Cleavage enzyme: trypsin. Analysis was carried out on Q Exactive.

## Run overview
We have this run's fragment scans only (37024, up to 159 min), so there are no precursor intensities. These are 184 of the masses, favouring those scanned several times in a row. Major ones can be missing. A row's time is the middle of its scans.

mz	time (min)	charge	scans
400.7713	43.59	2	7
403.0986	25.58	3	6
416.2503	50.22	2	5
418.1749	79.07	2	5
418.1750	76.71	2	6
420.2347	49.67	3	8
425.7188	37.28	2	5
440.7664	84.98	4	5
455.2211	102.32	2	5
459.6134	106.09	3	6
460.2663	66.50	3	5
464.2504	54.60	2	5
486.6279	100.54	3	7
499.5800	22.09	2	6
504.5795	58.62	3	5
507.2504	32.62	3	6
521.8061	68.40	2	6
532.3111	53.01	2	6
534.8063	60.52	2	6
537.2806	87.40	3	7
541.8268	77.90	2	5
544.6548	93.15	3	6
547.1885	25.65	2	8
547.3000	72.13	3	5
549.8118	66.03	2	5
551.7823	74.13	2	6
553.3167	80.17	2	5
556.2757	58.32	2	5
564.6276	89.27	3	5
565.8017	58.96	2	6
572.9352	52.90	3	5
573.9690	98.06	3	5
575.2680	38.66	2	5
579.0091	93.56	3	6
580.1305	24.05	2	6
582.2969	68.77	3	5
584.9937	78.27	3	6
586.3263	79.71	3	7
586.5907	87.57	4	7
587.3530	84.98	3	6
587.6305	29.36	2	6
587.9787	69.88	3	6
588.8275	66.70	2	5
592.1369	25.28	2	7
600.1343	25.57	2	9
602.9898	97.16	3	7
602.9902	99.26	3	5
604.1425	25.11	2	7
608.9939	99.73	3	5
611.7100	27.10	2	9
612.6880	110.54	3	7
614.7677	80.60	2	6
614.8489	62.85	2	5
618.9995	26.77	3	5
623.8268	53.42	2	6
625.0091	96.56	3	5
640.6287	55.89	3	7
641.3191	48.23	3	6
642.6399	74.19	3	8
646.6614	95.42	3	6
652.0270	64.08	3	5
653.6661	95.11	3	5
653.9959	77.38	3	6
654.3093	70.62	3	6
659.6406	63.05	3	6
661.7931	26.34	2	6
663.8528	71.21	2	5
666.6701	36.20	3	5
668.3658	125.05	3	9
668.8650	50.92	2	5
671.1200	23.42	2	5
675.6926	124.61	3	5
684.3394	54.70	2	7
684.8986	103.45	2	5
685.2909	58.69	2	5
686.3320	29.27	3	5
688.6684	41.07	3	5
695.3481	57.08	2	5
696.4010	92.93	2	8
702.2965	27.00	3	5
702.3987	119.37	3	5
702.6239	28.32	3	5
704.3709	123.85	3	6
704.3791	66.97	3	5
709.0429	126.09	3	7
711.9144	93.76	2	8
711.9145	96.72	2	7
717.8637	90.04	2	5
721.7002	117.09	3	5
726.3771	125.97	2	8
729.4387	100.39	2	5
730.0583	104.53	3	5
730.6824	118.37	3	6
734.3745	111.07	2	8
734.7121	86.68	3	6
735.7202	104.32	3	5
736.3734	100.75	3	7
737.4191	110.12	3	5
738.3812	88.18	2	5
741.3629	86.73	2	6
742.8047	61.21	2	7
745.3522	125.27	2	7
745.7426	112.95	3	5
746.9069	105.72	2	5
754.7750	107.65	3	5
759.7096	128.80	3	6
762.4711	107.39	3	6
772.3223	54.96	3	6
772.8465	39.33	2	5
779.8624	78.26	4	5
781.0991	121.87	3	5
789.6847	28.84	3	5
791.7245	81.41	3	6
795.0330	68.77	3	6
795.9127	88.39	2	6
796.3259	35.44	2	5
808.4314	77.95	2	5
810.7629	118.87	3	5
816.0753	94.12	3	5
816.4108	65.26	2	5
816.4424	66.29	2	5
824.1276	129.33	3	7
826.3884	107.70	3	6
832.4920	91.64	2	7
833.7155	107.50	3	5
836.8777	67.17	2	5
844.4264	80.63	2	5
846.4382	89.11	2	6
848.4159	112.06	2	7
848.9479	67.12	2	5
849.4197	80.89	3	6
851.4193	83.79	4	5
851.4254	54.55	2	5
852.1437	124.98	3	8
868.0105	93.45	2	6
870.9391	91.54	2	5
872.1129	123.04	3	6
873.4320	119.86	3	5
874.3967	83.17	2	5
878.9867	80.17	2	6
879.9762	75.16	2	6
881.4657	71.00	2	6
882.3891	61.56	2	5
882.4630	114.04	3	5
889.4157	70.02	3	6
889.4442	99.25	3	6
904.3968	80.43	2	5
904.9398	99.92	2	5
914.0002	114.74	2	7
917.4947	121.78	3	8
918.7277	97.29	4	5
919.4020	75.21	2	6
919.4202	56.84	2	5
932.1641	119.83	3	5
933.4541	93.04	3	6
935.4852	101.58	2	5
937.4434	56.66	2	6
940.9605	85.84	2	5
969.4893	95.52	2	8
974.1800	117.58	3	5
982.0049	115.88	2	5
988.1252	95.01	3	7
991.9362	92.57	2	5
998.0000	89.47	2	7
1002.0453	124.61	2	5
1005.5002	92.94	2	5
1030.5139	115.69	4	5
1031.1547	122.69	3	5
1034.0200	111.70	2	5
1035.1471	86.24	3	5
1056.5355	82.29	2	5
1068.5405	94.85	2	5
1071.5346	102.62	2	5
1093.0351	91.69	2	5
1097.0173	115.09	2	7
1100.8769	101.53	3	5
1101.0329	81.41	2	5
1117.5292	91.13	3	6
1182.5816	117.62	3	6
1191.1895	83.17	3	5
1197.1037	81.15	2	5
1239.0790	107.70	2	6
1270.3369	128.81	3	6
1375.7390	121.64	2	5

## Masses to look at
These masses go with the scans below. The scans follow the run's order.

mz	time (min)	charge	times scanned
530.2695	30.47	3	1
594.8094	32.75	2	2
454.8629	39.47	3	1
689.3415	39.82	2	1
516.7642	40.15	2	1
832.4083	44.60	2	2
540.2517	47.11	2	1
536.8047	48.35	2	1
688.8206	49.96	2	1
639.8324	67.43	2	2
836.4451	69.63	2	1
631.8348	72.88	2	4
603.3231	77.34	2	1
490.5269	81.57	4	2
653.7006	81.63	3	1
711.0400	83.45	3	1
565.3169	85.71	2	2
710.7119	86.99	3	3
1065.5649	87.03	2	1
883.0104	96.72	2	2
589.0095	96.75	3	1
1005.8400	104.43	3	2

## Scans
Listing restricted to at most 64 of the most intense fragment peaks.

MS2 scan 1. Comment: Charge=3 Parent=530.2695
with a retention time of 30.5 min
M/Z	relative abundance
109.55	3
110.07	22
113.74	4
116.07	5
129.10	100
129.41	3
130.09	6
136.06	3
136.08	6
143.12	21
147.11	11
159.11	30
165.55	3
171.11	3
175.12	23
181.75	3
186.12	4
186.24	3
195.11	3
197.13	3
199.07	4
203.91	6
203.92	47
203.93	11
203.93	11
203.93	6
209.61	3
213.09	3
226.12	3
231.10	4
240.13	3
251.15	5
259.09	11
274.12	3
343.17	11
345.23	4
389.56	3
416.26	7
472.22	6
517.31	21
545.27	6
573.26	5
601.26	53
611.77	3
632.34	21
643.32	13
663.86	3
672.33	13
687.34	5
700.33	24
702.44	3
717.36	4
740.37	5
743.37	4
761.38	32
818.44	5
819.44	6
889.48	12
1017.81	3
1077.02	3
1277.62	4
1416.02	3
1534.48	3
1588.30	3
Identified fragments: 175.12 is y1 | 343.17 is b3 | 345.23 is y3 | 416.26 is y4 | 472.22 is b4 | 517.31 is y5 | 573.26 is a5 | 601.26 is b5 | 632.34 is y6 | 672.33 is y12-H2O^2+ | 700.33 is b6 | 743.37 is y7-H2O | 761.38 is y7 | 889.48 is y8
Assignment: RADEEVKEDTAAVR (secure, 99%)

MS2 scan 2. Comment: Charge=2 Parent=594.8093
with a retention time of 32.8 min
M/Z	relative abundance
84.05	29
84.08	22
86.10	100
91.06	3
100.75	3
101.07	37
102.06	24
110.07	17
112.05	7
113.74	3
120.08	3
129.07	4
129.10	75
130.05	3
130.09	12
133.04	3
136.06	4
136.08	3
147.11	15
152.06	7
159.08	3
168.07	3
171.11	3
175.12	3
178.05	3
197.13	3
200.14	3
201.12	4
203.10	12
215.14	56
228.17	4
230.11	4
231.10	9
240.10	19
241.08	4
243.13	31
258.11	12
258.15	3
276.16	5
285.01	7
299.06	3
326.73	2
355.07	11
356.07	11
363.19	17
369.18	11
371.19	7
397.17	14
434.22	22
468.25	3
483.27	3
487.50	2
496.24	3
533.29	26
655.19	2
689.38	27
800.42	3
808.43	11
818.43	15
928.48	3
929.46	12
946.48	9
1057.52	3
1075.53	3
Identified fragments: 84.05 is imm E-H2O | 84.08 is imm K-NH3 | 86.10 is imm L/I | 101.07 is imm Q | 102.06 is imm E | 129.10 is y1-H2O | 130.09 is y1-NH3 | 147.11 is y1 | 159.08 is internal AS | 171.11 is internal VA | 215.14 is a2 | 230.11 is internal EQ-CO | 240.10 is internal EQ-H2O | 243.13 is b2 | 258.11 is internal EQ | 258.15 is y2-H2O | 276.16 is y2 | 363.19 is y3 | 371.19 is b3 | 434.22 is y4 | 533.29 is y5 | 689.38 is y7 | 800.42 is y8-H2O | 818.43 is y8 | 928.48 is y9-H2O | 929.46 is y9-NH3 | 946.48 is y9 | 1057.52 is y10-H2O | 1075.53 is y10
Assignment: LEQEGVVASEK (secure, 99%)

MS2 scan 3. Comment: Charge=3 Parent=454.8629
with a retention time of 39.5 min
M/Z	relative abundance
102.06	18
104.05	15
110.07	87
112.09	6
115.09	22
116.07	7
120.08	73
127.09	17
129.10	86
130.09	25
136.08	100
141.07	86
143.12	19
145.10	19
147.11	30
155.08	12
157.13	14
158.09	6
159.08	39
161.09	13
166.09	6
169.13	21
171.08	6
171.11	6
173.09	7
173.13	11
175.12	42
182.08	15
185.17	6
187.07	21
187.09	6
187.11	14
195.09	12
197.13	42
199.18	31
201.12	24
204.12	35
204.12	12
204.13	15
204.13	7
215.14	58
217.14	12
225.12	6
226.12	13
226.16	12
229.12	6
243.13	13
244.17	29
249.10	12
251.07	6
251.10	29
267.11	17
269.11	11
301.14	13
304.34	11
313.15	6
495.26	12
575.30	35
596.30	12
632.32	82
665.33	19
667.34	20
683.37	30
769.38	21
Identified fragments: 102.06 is imm E | 110.07 is imm H | 112.09 is imm R-NH3 | 136.08 is imm Y | 158.09 is y1-NH3 | 159.08 is a2 | 175.12 is y1 | 187.07 is b2 | 575.30 is y5 | 632.32 is y6 | 769.38 is y7
Assignment: ADYDEHGPSICR (probable, 85%) or something unlisted (outside chance, 15%)

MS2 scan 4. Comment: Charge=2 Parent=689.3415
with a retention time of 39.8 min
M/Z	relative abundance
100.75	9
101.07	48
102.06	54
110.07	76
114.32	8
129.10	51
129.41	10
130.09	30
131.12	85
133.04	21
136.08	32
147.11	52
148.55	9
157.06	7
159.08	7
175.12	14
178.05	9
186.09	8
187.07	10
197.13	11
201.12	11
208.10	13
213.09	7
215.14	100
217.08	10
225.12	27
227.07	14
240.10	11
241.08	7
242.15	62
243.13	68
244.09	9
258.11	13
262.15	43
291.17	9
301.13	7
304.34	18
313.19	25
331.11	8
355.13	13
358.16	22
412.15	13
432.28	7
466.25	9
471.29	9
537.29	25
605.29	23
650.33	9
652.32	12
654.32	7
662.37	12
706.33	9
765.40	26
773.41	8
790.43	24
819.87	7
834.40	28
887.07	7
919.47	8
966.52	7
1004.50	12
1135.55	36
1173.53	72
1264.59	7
Identified fragments: 101.07 is imm Q | 102.06 is imm E | 129.10 is y1-H2O | 130.09 is y1-NH3 | 147.11 is y1 | 215.14 is a2 | 225.12 is b2-H2O | 243.13 is b2 | 358.16 is b3 | 432.28 is y4 | 662.37 is y6 | 773.41 is y7-NH3 | 790.43 is y7 | 919.47 is y8 | 1135.55 is y10 | 1264.59 is y11
Assignment: LEDTEQETATLK (secure, 99%)

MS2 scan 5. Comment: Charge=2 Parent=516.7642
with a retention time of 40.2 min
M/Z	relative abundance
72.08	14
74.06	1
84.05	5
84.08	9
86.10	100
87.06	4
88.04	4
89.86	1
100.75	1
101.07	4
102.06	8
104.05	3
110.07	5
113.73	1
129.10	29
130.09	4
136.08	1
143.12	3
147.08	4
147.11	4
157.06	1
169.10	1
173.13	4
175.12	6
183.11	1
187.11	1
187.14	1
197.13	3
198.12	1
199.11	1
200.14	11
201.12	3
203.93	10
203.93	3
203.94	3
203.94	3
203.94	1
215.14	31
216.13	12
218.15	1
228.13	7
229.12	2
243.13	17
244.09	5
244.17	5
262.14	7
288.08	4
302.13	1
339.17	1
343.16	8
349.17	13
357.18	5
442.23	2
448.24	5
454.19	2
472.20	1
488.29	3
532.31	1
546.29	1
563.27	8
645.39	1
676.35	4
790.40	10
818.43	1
Identified fragments: 72.08 is imm V | 84.05 is imm E-H2O | 84.08 is imm K-NH3 | 86.10 is imm L/I | 87.06 is imm N | 88.04 is imm D | 102.06 is imm E | 169.10 is internal VS-H2O | 187.11 is internal VS | 198.12 is internal SK-H2O | 200.14 is internal NI-CO | 201.12 is internal ID-CO | 215.14 is a2 | 216.13 is internal SK | 228.13 is internal NI | 229.12 is internal ID | 243.13 is b2 | 244.09 is internal EN | 262.14 is y2 | 302.13 is internal DVS | 339.17 is b3-H2O | 343.16 is internal NID | 349.17 is y3 | 357.18 is b3 | 442.23 is internal NIDV | 448.24 is y4 | 472.20 is internal ENID | 563.27 is y5 | 676.35 is y6 | 790.40 is y7
Assignment: LENIDVSKD (secure, 99%)

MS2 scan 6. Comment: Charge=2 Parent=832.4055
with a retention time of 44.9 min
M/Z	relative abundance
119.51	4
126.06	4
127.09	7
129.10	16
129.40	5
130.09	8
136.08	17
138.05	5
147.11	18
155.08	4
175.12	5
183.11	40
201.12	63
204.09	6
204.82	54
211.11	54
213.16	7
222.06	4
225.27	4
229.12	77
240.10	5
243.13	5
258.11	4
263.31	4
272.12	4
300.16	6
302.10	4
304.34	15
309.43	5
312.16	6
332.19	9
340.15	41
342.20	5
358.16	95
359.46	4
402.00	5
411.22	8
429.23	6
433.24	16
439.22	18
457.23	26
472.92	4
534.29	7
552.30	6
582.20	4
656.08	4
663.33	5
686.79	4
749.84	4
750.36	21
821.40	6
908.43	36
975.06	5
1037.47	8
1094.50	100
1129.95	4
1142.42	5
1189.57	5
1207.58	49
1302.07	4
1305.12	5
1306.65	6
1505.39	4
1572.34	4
Identified fragments: 129.10 is y1-H2O | 130.09 is y1-NH3 | 147.11 is y1 | 201.12 is a2 | 211.11 is b2-H2O | 213.16 is internal VI | 229.12 is b2 | 300.16 is internal IGE | 332.19 is y3 | 340.15 is b3-H2O | 342.20 is internal EVI | 358.16 is b3 | 429.23 is a4 | 433.24 is y4 | 439.22 is b4-H2O | 457.23 is b4 | 534.29 is y5 | 552.30 is b5-H2O | 663.33 is y6 | 750.36 is y7 | 821.40 is y8 | 908.43 is y9 | 1037.47 is y10 | 1094.50 is y11 | 1189.57 is y12-H2O | 1207.58 is y12 | 1306.65 is y13
Assignment: EVEVIGESASETTGQK (secure, 99%)

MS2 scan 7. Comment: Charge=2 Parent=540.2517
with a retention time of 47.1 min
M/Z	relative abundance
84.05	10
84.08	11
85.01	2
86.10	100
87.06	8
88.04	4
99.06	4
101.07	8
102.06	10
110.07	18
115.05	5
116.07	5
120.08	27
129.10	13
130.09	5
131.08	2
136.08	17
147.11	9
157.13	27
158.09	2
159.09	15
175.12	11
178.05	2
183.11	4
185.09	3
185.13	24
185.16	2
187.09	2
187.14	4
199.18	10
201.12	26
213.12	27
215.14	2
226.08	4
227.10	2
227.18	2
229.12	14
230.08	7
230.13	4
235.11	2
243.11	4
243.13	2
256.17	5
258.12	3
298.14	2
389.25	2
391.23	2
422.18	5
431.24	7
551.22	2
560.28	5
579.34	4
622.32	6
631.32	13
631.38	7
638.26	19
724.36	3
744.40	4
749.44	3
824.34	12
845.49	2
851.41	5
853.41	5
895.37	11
Identified fragments: 84.05 is imm E-H2O | 86.10 is imm L/I | 102.06 is imm E | 157.13 is a2 | 158.09 is y1-NH3 | 159.09 is imm W | 175.12 is y1 | 185.13 is b2 | 256.17 is b3 | 422.18 is y3 | 551.22 is y4 | 638.26 is y5 | 824.34 is y6 | 895.37 is y7
Assignment: ALAWSEC[+57.0215]SR (secure, 99%)

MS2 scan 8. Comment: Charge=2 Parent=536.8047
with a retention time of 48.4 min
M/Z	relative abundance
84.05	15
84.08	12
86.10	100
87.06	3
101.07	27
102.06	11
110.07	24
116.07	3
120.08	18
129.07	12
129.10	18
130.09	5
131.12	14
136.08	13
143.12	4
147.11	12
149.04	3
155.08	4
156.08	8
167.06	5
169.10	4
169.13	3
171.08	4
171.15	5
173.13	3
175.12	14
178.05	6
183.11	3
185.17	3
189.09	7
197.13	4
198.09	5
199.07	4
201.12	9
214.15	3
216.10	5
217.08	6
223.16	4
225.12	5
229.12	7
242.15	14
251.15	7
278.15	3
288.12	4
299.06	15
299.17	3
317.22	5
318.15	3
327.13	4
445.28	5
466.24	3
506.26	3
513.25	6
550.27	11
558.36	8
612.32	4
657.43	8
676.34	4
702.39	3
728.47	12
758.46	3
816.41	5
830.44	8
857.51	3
Identified fragments: 84.05 is imm E-H2O | 84.08 is imm K-NH3 | 86.10 is imm L/I | 101.07 is a2 | 102.06 is imm E | 129.07 is b2 | 129.10 is y1-H2O | 130.09 is y1-NH3 | 147.11 is y1 | 198.09 is b3-H2O | 216.10 is b3 | 288.12 is internal ASE | 299.17 is internal IQG | 317.22 is y3 | 327.13 is b4-H2O | 445.28 is y4 | 558.36 is y5 | 657.43 is y6 | 728.47 is y7 | 857.51 is y8
Assignment: GASEAVIQGIK (secure, 99%)
Apparently also in the isolation window: HLAGNGLQGFVSNHR [z=3] - 175.12 is y1 | 251.15 is b2 | 513.25 is y4 | 550.27 is b6 | 612.32 is y5 | 816.41 is y7

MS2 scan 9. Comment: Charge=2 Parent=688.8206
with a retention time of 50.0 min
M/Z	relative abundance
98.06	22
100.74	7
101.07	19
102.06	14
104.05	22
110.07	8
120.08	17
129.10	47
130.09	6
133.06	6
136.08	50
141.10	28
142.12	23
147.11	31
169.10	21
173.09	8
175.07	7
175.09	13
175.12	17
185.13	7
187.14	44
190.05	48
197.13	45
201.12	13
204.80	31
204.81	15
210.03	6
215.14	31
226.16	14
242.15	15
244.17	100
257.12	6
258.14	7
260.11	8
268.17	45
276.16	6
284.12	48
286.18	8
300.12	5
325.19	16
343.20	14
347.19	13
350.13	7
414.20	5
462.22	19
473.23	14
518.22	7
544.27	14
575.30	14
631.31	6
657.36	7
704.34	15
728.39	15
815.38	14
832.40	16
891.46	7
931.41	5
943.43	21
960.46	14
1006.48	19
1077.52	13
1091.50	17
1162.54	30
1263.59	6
Identified fragments: 129.10 is y1-H2O | 130.09 is y1-NH3 | 136.08 is imm Y | 147.11 is y1 | 175.07 is a2 | 226.16 is y2-H2O | 242.15 is internal LAG | 244.17 is y2 | 284.12 is internal DPA | 300.12 is b3 | 350.13 is internal ADY | 473.23 is y5 | 518.22 is internal PADYA | 544.27 is y6 | 631.31 is internal PADYAL | 657.36 is y7 | 728.39 is y8 | 891.46 is y9 | 1006.48 is y10 | 1077.52 is y11
Assignment: SDPADYALAGGDPK (secure, 99%)

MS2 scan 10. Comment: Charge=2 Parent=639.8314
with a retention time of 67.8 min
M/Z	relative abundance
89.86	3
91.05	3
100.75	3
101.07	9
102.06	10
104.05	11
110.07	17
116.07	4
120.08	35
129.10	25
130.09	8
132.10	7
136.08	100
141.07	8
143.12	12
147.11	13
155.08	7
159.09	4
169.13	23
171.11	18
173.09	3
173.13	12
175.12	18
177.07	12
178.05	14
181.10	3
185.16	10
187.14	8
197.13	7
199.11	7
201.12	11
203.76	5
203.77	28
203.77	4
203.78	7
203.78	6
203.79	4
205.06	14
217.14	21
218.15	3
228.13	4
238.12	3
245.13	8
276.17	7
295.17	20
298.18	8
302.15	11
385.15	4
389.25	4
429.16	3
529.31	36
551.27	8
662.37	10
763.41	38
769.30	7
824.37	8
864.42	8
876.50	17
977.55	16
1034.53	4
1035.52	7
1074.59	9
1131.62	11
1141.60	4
Identified fragments: 104.05 is imm M | 141.07 is b2-CH4SO | 175.12 is y1 | 177.07 is a2 | 205.06 is b2 | 238.12 is b3-CH4SO | 276.17 is y2 | 385.15 is b4-H2O | 389.25 is y3 | 662.37 is y5 | 763.41 is y6 | 876.50 is y7 | 977.55 is y8 | 1074.59 is y9 | 1131.62 is y10
Assignment: M[+15.9949]GPTLTC[+57.0215]LITR (secure, 99%)

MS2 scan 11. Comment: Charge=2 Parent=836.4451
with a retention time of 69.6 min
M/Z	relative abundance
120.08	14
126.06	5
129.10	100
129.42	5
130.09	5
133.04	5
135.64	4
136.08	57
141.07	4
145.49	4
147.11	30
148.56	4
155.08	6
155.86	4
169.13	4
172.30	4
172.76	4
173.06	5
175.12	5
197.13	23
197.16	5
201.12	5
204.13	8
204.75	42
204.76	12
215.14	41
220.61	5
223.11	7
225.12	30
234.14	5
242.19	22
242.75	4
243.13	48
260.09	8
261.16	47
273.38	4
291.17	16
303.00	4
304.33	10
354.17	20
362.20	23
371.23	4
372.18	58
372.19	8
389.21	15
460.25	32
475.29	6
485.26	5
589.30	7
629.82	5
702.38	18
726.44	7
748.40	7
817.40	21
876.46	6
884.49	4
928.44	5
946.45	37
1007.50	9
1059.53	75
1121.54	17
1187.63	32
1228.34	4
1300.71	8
Identified fragments: 129.10 is y1-H2O | 130.09 is y1-NH3 | 147.11 is y1 | 204.13 is y2 | 215.14 is a2 | 225.12 is b2-H2O | 242.19 is internal LK | 243.13 is b2 | 261.16 is y3 | 354.17 is b3-H2O | 371.23 is internal ELK | 372.18 is b3 | 372.19 is y4-NH3 | 389.21 is y4 | 460.25 is y5 | 485.26 is b4 | 589.30 is y6 | 702.38 is y7 | 726.44 is b6 | 817.40 is y8 | 928.44 is y9-H2O | 946.45 is y9 | 1059.53 is y10 | 1187.63 is y11 | 1300.71 is y12
Assignment: ELELKLEDLEAQGGK (secure, 99%)

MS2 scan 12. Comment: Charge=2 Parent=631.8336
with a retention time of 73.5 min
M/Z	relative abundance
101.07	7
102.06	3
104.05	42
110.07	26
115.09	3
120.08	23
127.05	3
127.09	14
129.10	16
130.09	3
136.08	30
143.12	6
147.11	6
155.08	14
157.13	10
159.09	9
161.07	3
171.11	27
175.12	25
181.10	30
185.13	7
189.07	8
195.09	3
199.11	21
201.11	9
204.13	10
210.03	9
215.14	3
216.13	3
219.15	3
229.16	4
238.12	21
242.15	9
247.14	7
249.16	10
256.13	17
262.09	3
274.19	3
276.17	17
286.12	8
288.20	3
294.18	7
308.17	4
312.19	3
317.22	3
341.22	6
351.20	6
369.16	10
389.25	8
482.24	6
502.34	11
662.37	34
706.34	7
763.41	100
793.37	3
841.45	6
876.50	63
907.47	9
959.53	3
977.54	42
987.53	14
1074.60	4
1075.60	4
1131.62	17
Against scan 10, the neutral mass is about 16.00 Da lighter. Shared peaks include scan 10's y2, y3, y5, y6, y7, y8, y9 and y10. Shifted by that mass: scan 10's b2 to 189.07.
Identified fragments: 104.05 is imm M | 127.09 is internal GP-CO | 155.08 is internal GP | 161.07 is a2 | 171.11 is internal PT-CO | 175.12 is y1 | 181.10 is internal PT-H2O | 189.07 is b2 | 199.11 is internal PT | 215.14 is internal TL | 238.12 is internal GPT-H2O | 256.13 is internal GPT | 262.09 is internal TC[+57.0215] | 276.17 is y2 | 286.12 is b3 | 294.18 is internal PTL-H2O | 312.19 is internal PTL | 369.16 is b4-H2O | 389.25 is y3 | 482.24 is b5-H2O | 502.34 is y4 | 662.37 is y5 | 763.41 is y6 | 876.50 is y7 | 959.53 is y8-H2O | 977.54 is y8 | 1074.60 is y9 | 1075.60 is y9 isotope | 1131.62 is y10
Assignment: MGPTLTC[+57.0215]LITR (secure, 99%)

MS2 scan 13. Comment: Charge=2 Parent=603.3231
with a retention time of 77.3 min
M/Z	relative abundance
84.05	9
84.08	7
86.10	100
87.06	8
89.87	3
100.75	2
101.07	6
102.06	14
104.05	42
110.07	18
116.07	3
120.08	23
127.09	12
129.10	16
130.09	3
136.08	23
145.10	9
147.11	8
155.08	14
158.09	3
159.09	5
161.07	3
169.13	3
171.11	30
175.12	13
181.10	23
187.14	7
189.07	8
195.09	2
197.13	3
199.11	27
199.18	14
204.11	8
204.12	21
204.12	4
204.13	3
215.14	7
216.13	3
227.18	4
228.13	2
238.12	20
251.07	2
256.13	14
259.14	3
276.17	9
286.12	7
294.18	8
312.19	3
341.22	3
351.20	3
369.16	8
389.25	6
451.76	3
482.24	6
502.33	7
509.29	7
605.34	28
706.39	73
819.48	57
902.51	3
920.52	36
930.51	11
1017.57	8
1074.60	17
Compared with scan 12, this peptide measures about 57.02 Da lighter. Recurring here: scan 12's b2, b3, y1, y2, y3 and y4. Moved by the same mass: that scan's y5 to 605.34, y6 to 706.39, y7 to 819.48, y8 to 920.52, y9 to 1017.57.
Identified fragments: 86.10 is imm L/I | 104.05 is imm M | 127.09 is internal GP-CO | 155.08 is internal GP | 158.09 is y1-NH3 | 161.07 is a2 | 171.11 is internal PT-CO | 175.12 is y1 | 181.10 is internal PT-H2O | 187.14 is internal TL-CO | 189.07 is b2 | 197.13 is internal TL-H2O | 199.11 is internal PT | 199.18 is internal LI-CO | 215.14 is internal TL | 227.18 is internal LI | 238.12 is internal GPT-H2O | 256.13 is internal GPT | 259.14 is y2-NH3 | 276.17 is y2 | 286.12 is b3 | 294.18 is internal PTL-H2O | 312.19 is internal PTL | 369.16 is b4-H2O | 389.25 is y3 | 451.76 is y8-H2O^2+ | 482.24 is b5-H2O | 502.33 is y4 | 509.29 is y9^2+ | 605.34 is y5 | 706.39 is y6 | 819.48 is y7 | 902.51 is y8-H2O | 920.52 is y8 | 1017.57 is y9 | 1074.60 is y10
Assignment: MGPTLTCLITR (secure, 99%)

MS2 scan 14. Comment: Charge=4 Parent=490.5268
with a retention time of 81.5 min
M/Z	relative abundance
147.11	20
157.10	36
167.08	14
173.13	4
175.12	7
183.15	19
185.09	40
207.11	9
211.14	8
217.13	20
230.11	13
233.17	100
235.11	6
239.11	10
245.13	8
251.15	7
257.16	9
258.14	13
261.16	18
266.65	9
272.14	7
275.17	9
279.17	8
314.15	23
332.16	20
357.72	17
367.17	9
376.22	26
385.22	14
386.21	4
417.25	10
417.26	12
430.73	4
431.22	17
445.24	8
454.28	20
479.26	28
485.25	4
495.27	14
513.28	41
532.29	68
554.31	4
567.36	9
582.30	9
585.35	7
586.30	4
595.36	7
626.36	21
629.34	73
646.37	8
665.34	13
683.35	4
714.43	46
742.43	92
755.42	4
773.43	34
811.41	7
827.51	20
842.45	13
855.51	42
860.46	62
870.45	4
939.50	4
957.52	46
Identified fragments: 147.11 is y1 | 157.10 is internal PS-CO | 167.08 is internal PS-H2O | 183.15 is internal PI-CO | 185.09 is internal PS | 207.11 is internal SF-CO | 211.14 is internal PI | 217.13 is internal FP-CO | 230.11 is internal TQ | 233.17 is a2 | 235.11 is internal SF | 239.11 is internal HT | 245.13 is internal FP | 251.15 is internal IH | 257.16 is y2-H2O | 258.14 is y2-NH3 | 261.16 is b2 | 266.65 is b4^2+ | 272.14 is internal RD | 275.17 is y2 | 314.15 is internal FPS-H2O | 332.16 is internal FPS | 367.17 is internal HTQ | 376.22 is y3 | 385.22 is internal IRD | 417.26 is b3 | 430.73 is y7^2+ | 445.24 is internal LFPS | 479.26 is y8^2+ | 485.25 is internal SFIH | 495.27 is y4-H2O | 513.28 is y4 | 532.29 is b4 | 582.30 is internal PSFIH | 626.36 is y5 | 629.34 is b5 | 683.35 is internal PSFIHT | 714.43 is a6 | 742.43 is b6 | 755.42 is y6-H2O | 773.43 is y6 | 827.51 is a7 | 842.45 is y7-H2O | 855.51 is b7 | 860.46 is y7 | 939.50 is y8-H2O | 957.52 is y8
Assignment: FIRDPILFPSFIHTQK (secure, 99%)

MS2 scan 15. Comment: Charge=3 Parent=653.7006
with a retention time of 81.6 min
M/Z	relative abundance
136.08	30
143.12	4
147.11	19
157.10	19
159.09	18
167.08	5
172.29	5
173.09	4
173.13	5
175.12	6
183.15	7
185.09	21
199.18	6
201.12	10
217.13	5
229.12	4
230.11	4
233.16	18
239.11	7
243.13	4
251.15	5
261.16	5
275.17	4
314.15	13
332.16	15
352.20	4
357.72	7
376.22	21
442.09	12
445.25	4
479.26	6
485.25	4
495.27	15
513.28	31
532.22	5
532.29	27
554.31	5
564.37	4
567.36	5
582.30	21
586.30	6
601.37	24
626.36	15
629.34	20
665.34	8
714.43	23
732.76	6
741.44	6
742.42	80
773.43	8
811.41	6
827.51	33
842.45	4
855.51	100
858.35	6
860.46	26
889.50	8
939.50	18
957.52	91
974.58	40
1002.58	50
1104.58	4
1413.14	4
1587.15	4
Same neutral mass as scan 14, at another charge and at about the same time. Recurring here: that scan's y2, y3, y4, y5, y6, y7, y8 and y8^2+.
Identified fragments: 147.11 is y1 | 157.10 is internal PS-CO | 167.08 is internal PS-H2O | 185.09 is internal PS | 230.11 is internal TQ | 233.16 is a2 | 239.11 is internal HT | 251.15 is internal IH | 261.16 is b2 | 275.17 is y2 | 314.15 is internal FPS-H2O | 332.16 is internal FPS | 352.20 is internal IHT | 376.22 is y3 | 445.25 is internal LFPS | 479.26 is y8^2+ | 485.25 is internal SFIH | 495.27 is y4-H2O | 513.28 is y4 | 532.29 is b4 | 582.30 is internal PSFIH | 626.36 is y5 | 629.34 is b5 | 714.43 is a6 | 742.42 is b6 | 773.43 is y6 | 827.51 is a7 | 842.45 is y7-H2O | 855.51 is b7 | 860.46 is y7 | 939.50 is y8-H2O | 957.52 is y8 | 974.58 is a8 | 1002.58 is b8 | 1104.58 is y9
Assignment: FIRDPILFPSFIHTQK (secure, 99%)

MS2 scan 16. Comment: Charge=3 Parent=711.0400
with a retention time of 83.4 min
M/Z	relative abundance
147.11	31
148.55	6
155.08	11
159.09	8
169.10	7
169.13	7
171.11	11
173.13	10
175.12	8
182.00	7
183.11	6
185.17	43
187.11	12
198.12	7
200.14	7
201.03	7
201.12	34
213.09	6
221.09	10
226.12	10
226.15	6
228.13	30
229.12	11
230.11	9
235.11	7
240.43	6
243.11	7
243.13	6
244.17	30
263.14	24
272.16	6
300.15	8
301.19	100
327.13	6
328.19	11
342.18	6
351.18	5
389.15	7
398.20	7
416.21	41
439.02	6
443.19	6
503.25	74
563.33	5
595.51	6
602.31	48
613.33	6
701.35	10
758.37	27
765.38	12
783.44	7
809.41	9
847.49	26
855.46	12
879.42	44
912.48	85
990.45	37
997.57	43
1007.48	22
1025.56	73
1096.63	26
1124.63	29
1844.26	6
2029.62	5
Identified fragments: 147.11 is y1 | 155.08 is internal GP | 169.10 is internal VS-H2O | 171.11 is internal GL | 185.17 is a2 | 187.11 is internal VS | 200.14 is internal VQ-CO | 226.15 is y2-H2O | 228.13 is internal VQ | 243.11 is internal QN | 243.13 is internal EL | 244.17 is y2 | 263.14 is internal YV | 300.15 is internal LEG | 301.19 is y3 | 342.18 is internal VQN | 398.20 is y4-H2O | 416.21 is y4 | 503.25 is y5 | 602.31 is y6 | 613.33 is b5 | 765.38 is y7 | 855.46 is b7 | 879.42 is y8 | 912.48 is b8 | 990.45 is y9-NH3 | 997.57 is a9 | 1007.48 is y9 | 1025.56 is b9 | 1096.63 is a10 | 1124.63 is b10
Assignment: VLRDELEGLVQNYVSN[+0.9840]GPK (secure, 99%)

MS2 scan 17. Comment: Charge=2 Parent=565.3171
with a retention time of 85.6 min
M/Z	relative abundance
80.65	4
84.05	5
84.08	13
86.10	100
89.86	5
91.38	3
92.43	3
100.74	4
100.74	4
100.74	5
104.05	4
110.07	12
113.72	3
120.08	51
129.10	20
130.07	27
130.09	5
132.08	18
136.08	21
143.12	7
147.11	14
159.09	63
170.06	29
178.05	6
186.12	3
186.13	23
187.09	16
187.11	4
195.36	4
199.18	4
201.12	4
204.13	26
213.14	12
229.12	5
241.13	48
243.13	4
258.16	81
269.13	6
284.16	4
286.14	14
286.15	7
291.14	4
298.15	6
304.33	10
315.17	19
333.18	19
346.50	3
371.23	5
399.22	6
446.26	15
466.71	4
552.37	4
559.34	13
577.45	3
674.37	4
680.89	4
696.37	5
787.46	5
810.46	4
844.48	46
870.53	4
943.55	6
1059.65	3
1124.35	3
Identified fragments: 84.05 is imm E-H2O | 84.08 is imm K-NH3 | 86.10 is imm L/I | 129.10 is y1-H2O | 130.09 is y1-NH3 | 147.11 is y1 | 159.09 is imm W | 186.12 is y2-H2O | 187.11 is y2-NH3 | 201.12 is internal LD-CO | 204.13 is y2 | 229.12 is internal LD | 243.13 is internal IE | 258.16 is a2 | 286.14 is internal GLD | 286.15 is b2 | 315.17 is y3-H2O | 333.18 is y3 | 399.22 is internal GLDL | 446.26 is y4 | 559.34 is y5 | 674.37 is y6 | 787.46 is y7 | 844.48 is y8 | 943.55 is y9
Assignment: WVGLDLIEGK (secure, 99%)

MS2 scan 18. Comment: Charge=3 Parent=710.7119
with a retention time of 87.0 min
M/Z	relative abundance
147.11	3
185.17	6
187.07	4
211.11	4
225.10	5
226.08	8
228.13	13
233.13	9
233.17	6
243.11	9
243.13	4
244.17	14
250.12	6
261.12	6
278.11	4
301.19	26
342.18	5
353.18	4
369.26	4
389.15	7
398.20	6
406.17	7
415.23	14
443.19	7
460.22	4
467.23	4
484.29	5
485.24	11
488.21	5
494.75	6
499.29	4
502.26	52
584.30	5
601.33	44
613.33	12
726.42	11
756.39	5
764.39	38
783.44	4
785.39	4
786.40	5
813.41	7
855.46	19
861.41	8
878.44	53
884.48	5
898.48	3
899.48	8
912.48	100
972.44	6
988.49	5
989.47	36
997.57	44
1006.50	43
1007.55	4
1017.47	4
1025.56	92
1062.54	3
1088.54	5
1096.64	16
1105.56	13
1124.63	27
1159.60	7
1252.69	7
Against scan 16, the neutral mass is about 0.98 Da lighter. The peaks in common include scan 16's b5, b7, b8, b9, b10, y1, y2 and y3. Moved by the same mass: scan 16's y4 to 415.23, y5 to 502.26, y6 to 601.33, y7 to 764.39, y8 to 878.44.
Identified fragments: 147.11 is y1 | 185.17 is a2 | 187.07 is internal EG | 228.13 is internal VQ | 243.11 is internal QN | 243.13 is internal EL | 244.17 is y2 | 250.12 is internal NY-CO | 278.11 is internal NY | 301.19 is y3 | 342.18 is internal VQN | 369.26 is b3 | 398.20 is y4-NH3 | 406.17 is internal QNY | 415.23 is y4 | 484.29 is b4 | 485.24 is y5-NH3 | 494.75 is y9-H2O^2+ | 502.26 is y5 | 584.30 is y6-NH3 | 601.33 is y6 | 613.33 is b5 | 726.42 is b6 | 756.39 is b13-H2O^2+ | 764.39 is y7 | 855.46 is b7 | 861.41 is y8-NH3 | 878.44 is y8 | 884.48 is a8 | 912.48 is b8 | 988.49 is y9-H2O | 989.47 is y9-NH3 | 997.57 is a9 | 1006.50 is y9 | 1007.55 is b9-H2O | 1025.56 is b9 | 1088.54 is y10-NH3 | 1096.64 is a10 | 1105.56 is y10 | 1124.63 is b10 | 1252.69 is b11
Assignment: VLRDELEGLVQNYVSNGPK (secure, 99%)

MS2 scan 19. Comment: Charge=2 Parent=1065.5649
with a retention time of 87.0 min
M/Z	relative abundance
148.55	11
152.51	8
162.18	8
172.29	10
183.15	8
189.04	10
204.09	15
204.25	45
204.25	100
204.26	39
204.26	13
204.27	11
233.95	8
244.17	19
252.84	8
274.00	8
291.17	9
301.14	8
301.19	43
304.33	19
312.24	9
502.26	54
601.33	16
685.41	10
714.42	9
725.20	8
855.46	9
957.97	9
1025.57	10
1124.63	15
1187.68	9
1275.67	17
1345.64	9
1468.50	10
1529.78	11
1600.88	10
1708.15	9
The same neutral mass as scan 18, in a different charge state and at about the same time. Recurring here: scan 18's b7, b9, b10, y2, y3, y5 and y6.
Identified fragments: 244.17 is y2 | 301.19 is y3 | 502.26 is y5 | 601.33 is y6 | 855.46 is b7 | 1025.57 is b9 | 1124.63 is b10 | 1275.67 is y12
Assignment: VLRDELEGLVQNYVSNGPK (probable, 90%)

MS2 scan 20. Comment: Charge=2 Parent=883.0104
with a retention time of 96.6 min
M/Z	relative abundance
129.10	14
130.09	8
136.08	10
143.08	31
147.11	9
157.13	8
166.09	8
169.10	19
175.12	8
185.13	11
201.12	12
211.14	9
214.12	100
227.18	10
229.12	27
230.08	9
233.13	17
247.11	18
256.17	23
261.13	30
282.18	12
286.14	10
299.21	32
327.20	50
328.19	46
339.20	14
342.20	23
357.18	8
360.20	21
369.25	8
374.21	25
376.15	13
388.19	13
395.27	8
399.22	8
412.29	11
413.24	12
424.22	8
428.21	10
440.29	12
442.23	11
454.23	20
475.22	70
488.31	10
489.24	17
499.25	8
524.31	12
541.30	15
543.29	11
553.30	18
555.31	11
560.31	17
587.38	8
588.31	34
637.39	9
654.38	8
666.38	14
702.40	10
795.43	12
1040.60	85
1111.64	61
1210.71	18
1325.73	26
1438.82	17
Identified fragments: 129.10 is y1-H2O | 130.09 is y1-NH3 | 143.08 is b2 | 147.11 is y1 | 214.12 is b3 | 256.17 is internal AAL | 282.18 is internal APL | 286.14 is internal DVA | 299.21 is a4 | 327.20 is b4 | 328.19 is internal LDV | 339.20 is internal PLQ | 342.20 is internal LLD | 357.18 is internal LQD | 369.25 is internal AALL | 399.22 is internal LDVA | 412.29 is a5 | 413.24 is internal ALLD | 440.29 is b5 | 454.23 is internal PLQD | 488.31 is y4 | 553.30 is internal PLQDV | 555.31 is b6 | 587.38 is y5 | 654.38 is b7 | 666.38 is internal PLQDVI | 702.40 is y6 | 1040.60 is y9 | 1111.64 is y10 | 1210.71 is y11 | 1325.73 is y12 | 1438.82 is y13
Assignment: AAALLDVAPLQDVIEVK (secure, 99%)

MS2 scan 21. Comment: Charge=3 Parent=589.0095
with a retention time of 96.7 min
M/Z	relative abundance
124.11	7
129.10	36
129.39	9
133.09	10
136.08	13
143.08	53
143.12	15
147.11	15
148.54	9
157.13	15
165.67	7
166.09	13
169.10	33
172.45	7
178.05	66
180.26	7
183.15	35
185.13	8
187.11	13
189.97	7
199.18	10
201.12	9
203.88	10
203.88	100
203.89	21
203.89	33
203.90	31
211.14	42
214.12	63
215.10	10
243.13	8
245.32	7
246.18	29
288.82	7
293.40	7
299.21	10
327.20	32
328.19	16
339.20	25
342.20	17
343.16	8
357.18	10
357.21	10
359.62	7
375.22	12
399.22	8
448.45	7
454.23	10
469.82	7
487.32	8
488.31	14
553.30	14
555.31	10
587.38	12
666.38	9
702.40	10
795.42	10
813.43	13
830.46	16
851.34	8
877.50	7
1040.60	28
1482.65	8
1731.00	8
The same neutral mass as scan 20, at another charge and at about the same time. Recurring here: that scan's b3, b4, b6, y1, y4, y5, y6 and y9.
Identified fragments: 129.10 is y1-H2O | 143.08 is b2 | 147.11 is y1 | 214.12 is b3 | 246.18 is y2 | 299.21 is a4 | 327.20 is b4 | 328.19 is internal LDV | 339.20 is internal PLQ | 342.20 is internal LLD | 343.16 is internal QDV | 357.18 is internal LQD | 357.21 is y3-H2O | 375.22 is y3 | 399.22 is internal LDVA | 454.23 is internal PLQD | 488.31 is y4 | 553.30 is internal PLQDV | 555.31 is b6 | 587.38 is y5 | 666.38 is internal PLQDVI | 702.40 is y6 | 813.43 is y7-NH3 | 830.46 is y7 | 1040.60 is y9
Assignment: AAALLDVAPLQDVIEVK (secure, 99%)

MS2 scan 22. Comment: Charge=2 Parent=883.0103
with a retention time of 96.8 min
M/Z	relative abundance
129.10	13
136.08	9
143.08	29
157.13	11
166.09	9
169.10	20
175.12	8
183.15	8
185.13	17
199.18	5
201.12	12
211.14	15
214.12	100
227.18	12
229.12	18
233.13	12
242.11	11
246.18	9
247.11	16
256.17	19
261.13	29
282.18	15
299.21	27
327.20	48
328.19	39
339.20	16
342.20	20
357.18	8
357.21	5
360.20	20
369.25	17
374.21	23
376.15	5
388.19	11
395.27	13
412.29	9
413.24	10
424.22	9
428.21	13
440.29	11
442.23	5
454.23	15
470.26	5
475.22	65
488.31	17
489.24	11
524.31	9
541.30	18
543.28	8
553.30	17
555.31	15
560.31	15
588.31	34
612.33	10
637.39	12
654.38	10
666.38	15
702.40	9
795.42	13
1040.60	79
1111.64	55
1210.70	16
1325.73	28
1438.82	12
Same precursor as scan 20 and at about the same time. Recurring here: scan 20's b7, y4, y6, y9, y10, y11, y12 and y13.
Identified fragments: 129.10 is y1-H2O | 143.08 is b2 | 214.12 is b3 | 246.18 is y2 | 256.17 is internal AAL | 282.18 is internal APL | 299.21 is a4 | 327.20 is b4 | 328.19 is internal LDV | 339.20 is internal PLQ | 342.20 is internal LLD | 357.18 is internal LQD | 357.21 is y3-H2O | 369.25 is internal AALL | 412.29 is a5 | 413.24 is internal ALLD | 440.29 is b5 | 454.23 is internal PLQD | 488.31 is y4 | 553.30 is internal PLQDV | 555.31 is b6 | 654.38 is b7 | 666.38 is internal PLQDVI | 702.40 is y6 | 1040.60 is y9 | 1111.64 is y10 | 1210.70 is y11 | 1325.73 is y12 | 1438.82 is y13
Assignment: AAALLDVAPLQDVIEVK (secure, 99%)

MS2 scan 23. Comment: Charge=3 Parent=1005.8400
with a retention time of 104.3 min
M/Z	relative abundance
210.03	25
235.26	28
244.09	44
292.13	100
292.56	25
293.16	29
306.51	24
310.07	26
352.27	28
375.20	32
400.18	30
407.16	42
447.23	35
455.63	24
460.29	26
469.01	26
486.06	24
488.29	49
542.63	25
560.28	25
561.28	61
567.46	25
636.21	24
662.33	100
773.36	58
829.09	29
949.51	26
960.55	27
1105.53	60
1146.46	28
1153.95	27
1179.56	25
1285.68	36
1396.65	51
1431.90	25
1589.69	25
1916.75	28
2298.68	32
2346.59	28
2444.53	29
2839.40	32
Identified fragments: 292.13 is internal AYG | 375.20 is internal AFGV | 400.18 is internal VDQG | 407.16 is internal YQD | 447.23 is y4 | 460.29 is a5 | 488.29 is b5 | 561.28 is y5 | 662.33 is y6 | 773.36 is y7-NH3 | 1105.53 is y10 | 1285.68 is b13 | 1396.65 is y12
Assignment: IAFGVLDVDQGVAYGIYQDSIQTNGWGK with an M+1 precursor (probable, 90%)

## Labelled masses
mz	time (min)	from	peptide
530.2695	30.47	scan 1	RADEEVKEDTAAVR
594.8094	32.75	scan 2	LEQEGVVASEK
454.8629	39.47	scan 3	ADYDEHGPSICR
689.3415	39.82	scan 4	LEDTEQETATLK
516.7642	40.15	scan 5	LENIDVSKD
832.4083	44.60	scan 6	EVEVIGESASETTGQK
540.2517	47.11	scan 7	ALAWSEC[+57.0215]SR
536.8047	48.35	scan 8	GASEAVIQGIK
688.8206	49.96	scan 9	SDPADYALAGGDPK
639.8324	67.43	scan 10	M[+15.9949]GPTLTC[+57.0215]LITR
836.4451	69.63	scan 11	ELELKLEDLEAQGGK
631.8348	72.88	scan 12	MGPTLTC[+57.0215]LITR
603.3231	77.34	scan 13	MGPTLTCLITR
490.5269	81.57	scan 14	FIRDPILFPSFIHTQK
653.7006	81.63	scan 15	FIRDPILFPSFIHTQK
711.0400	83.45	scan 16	VLRDELEGLVQNYVSN[+0.9840]GPK
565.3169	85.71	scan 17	WVGLDLIEGK
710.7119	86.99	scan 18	VLRDELEGLVQNYVSNGPK
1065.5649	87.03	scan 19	VLRDELEGLVQNYVSNGPK
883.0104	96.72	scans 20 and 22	AAALLDVAPLQDVIEVK
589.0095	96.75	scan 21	AAALLDVAPLQDVIEVK
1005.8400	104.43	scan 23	IAFGVLDVDQGVAYGIYQDSIQTNGWGK with an M+1 precursor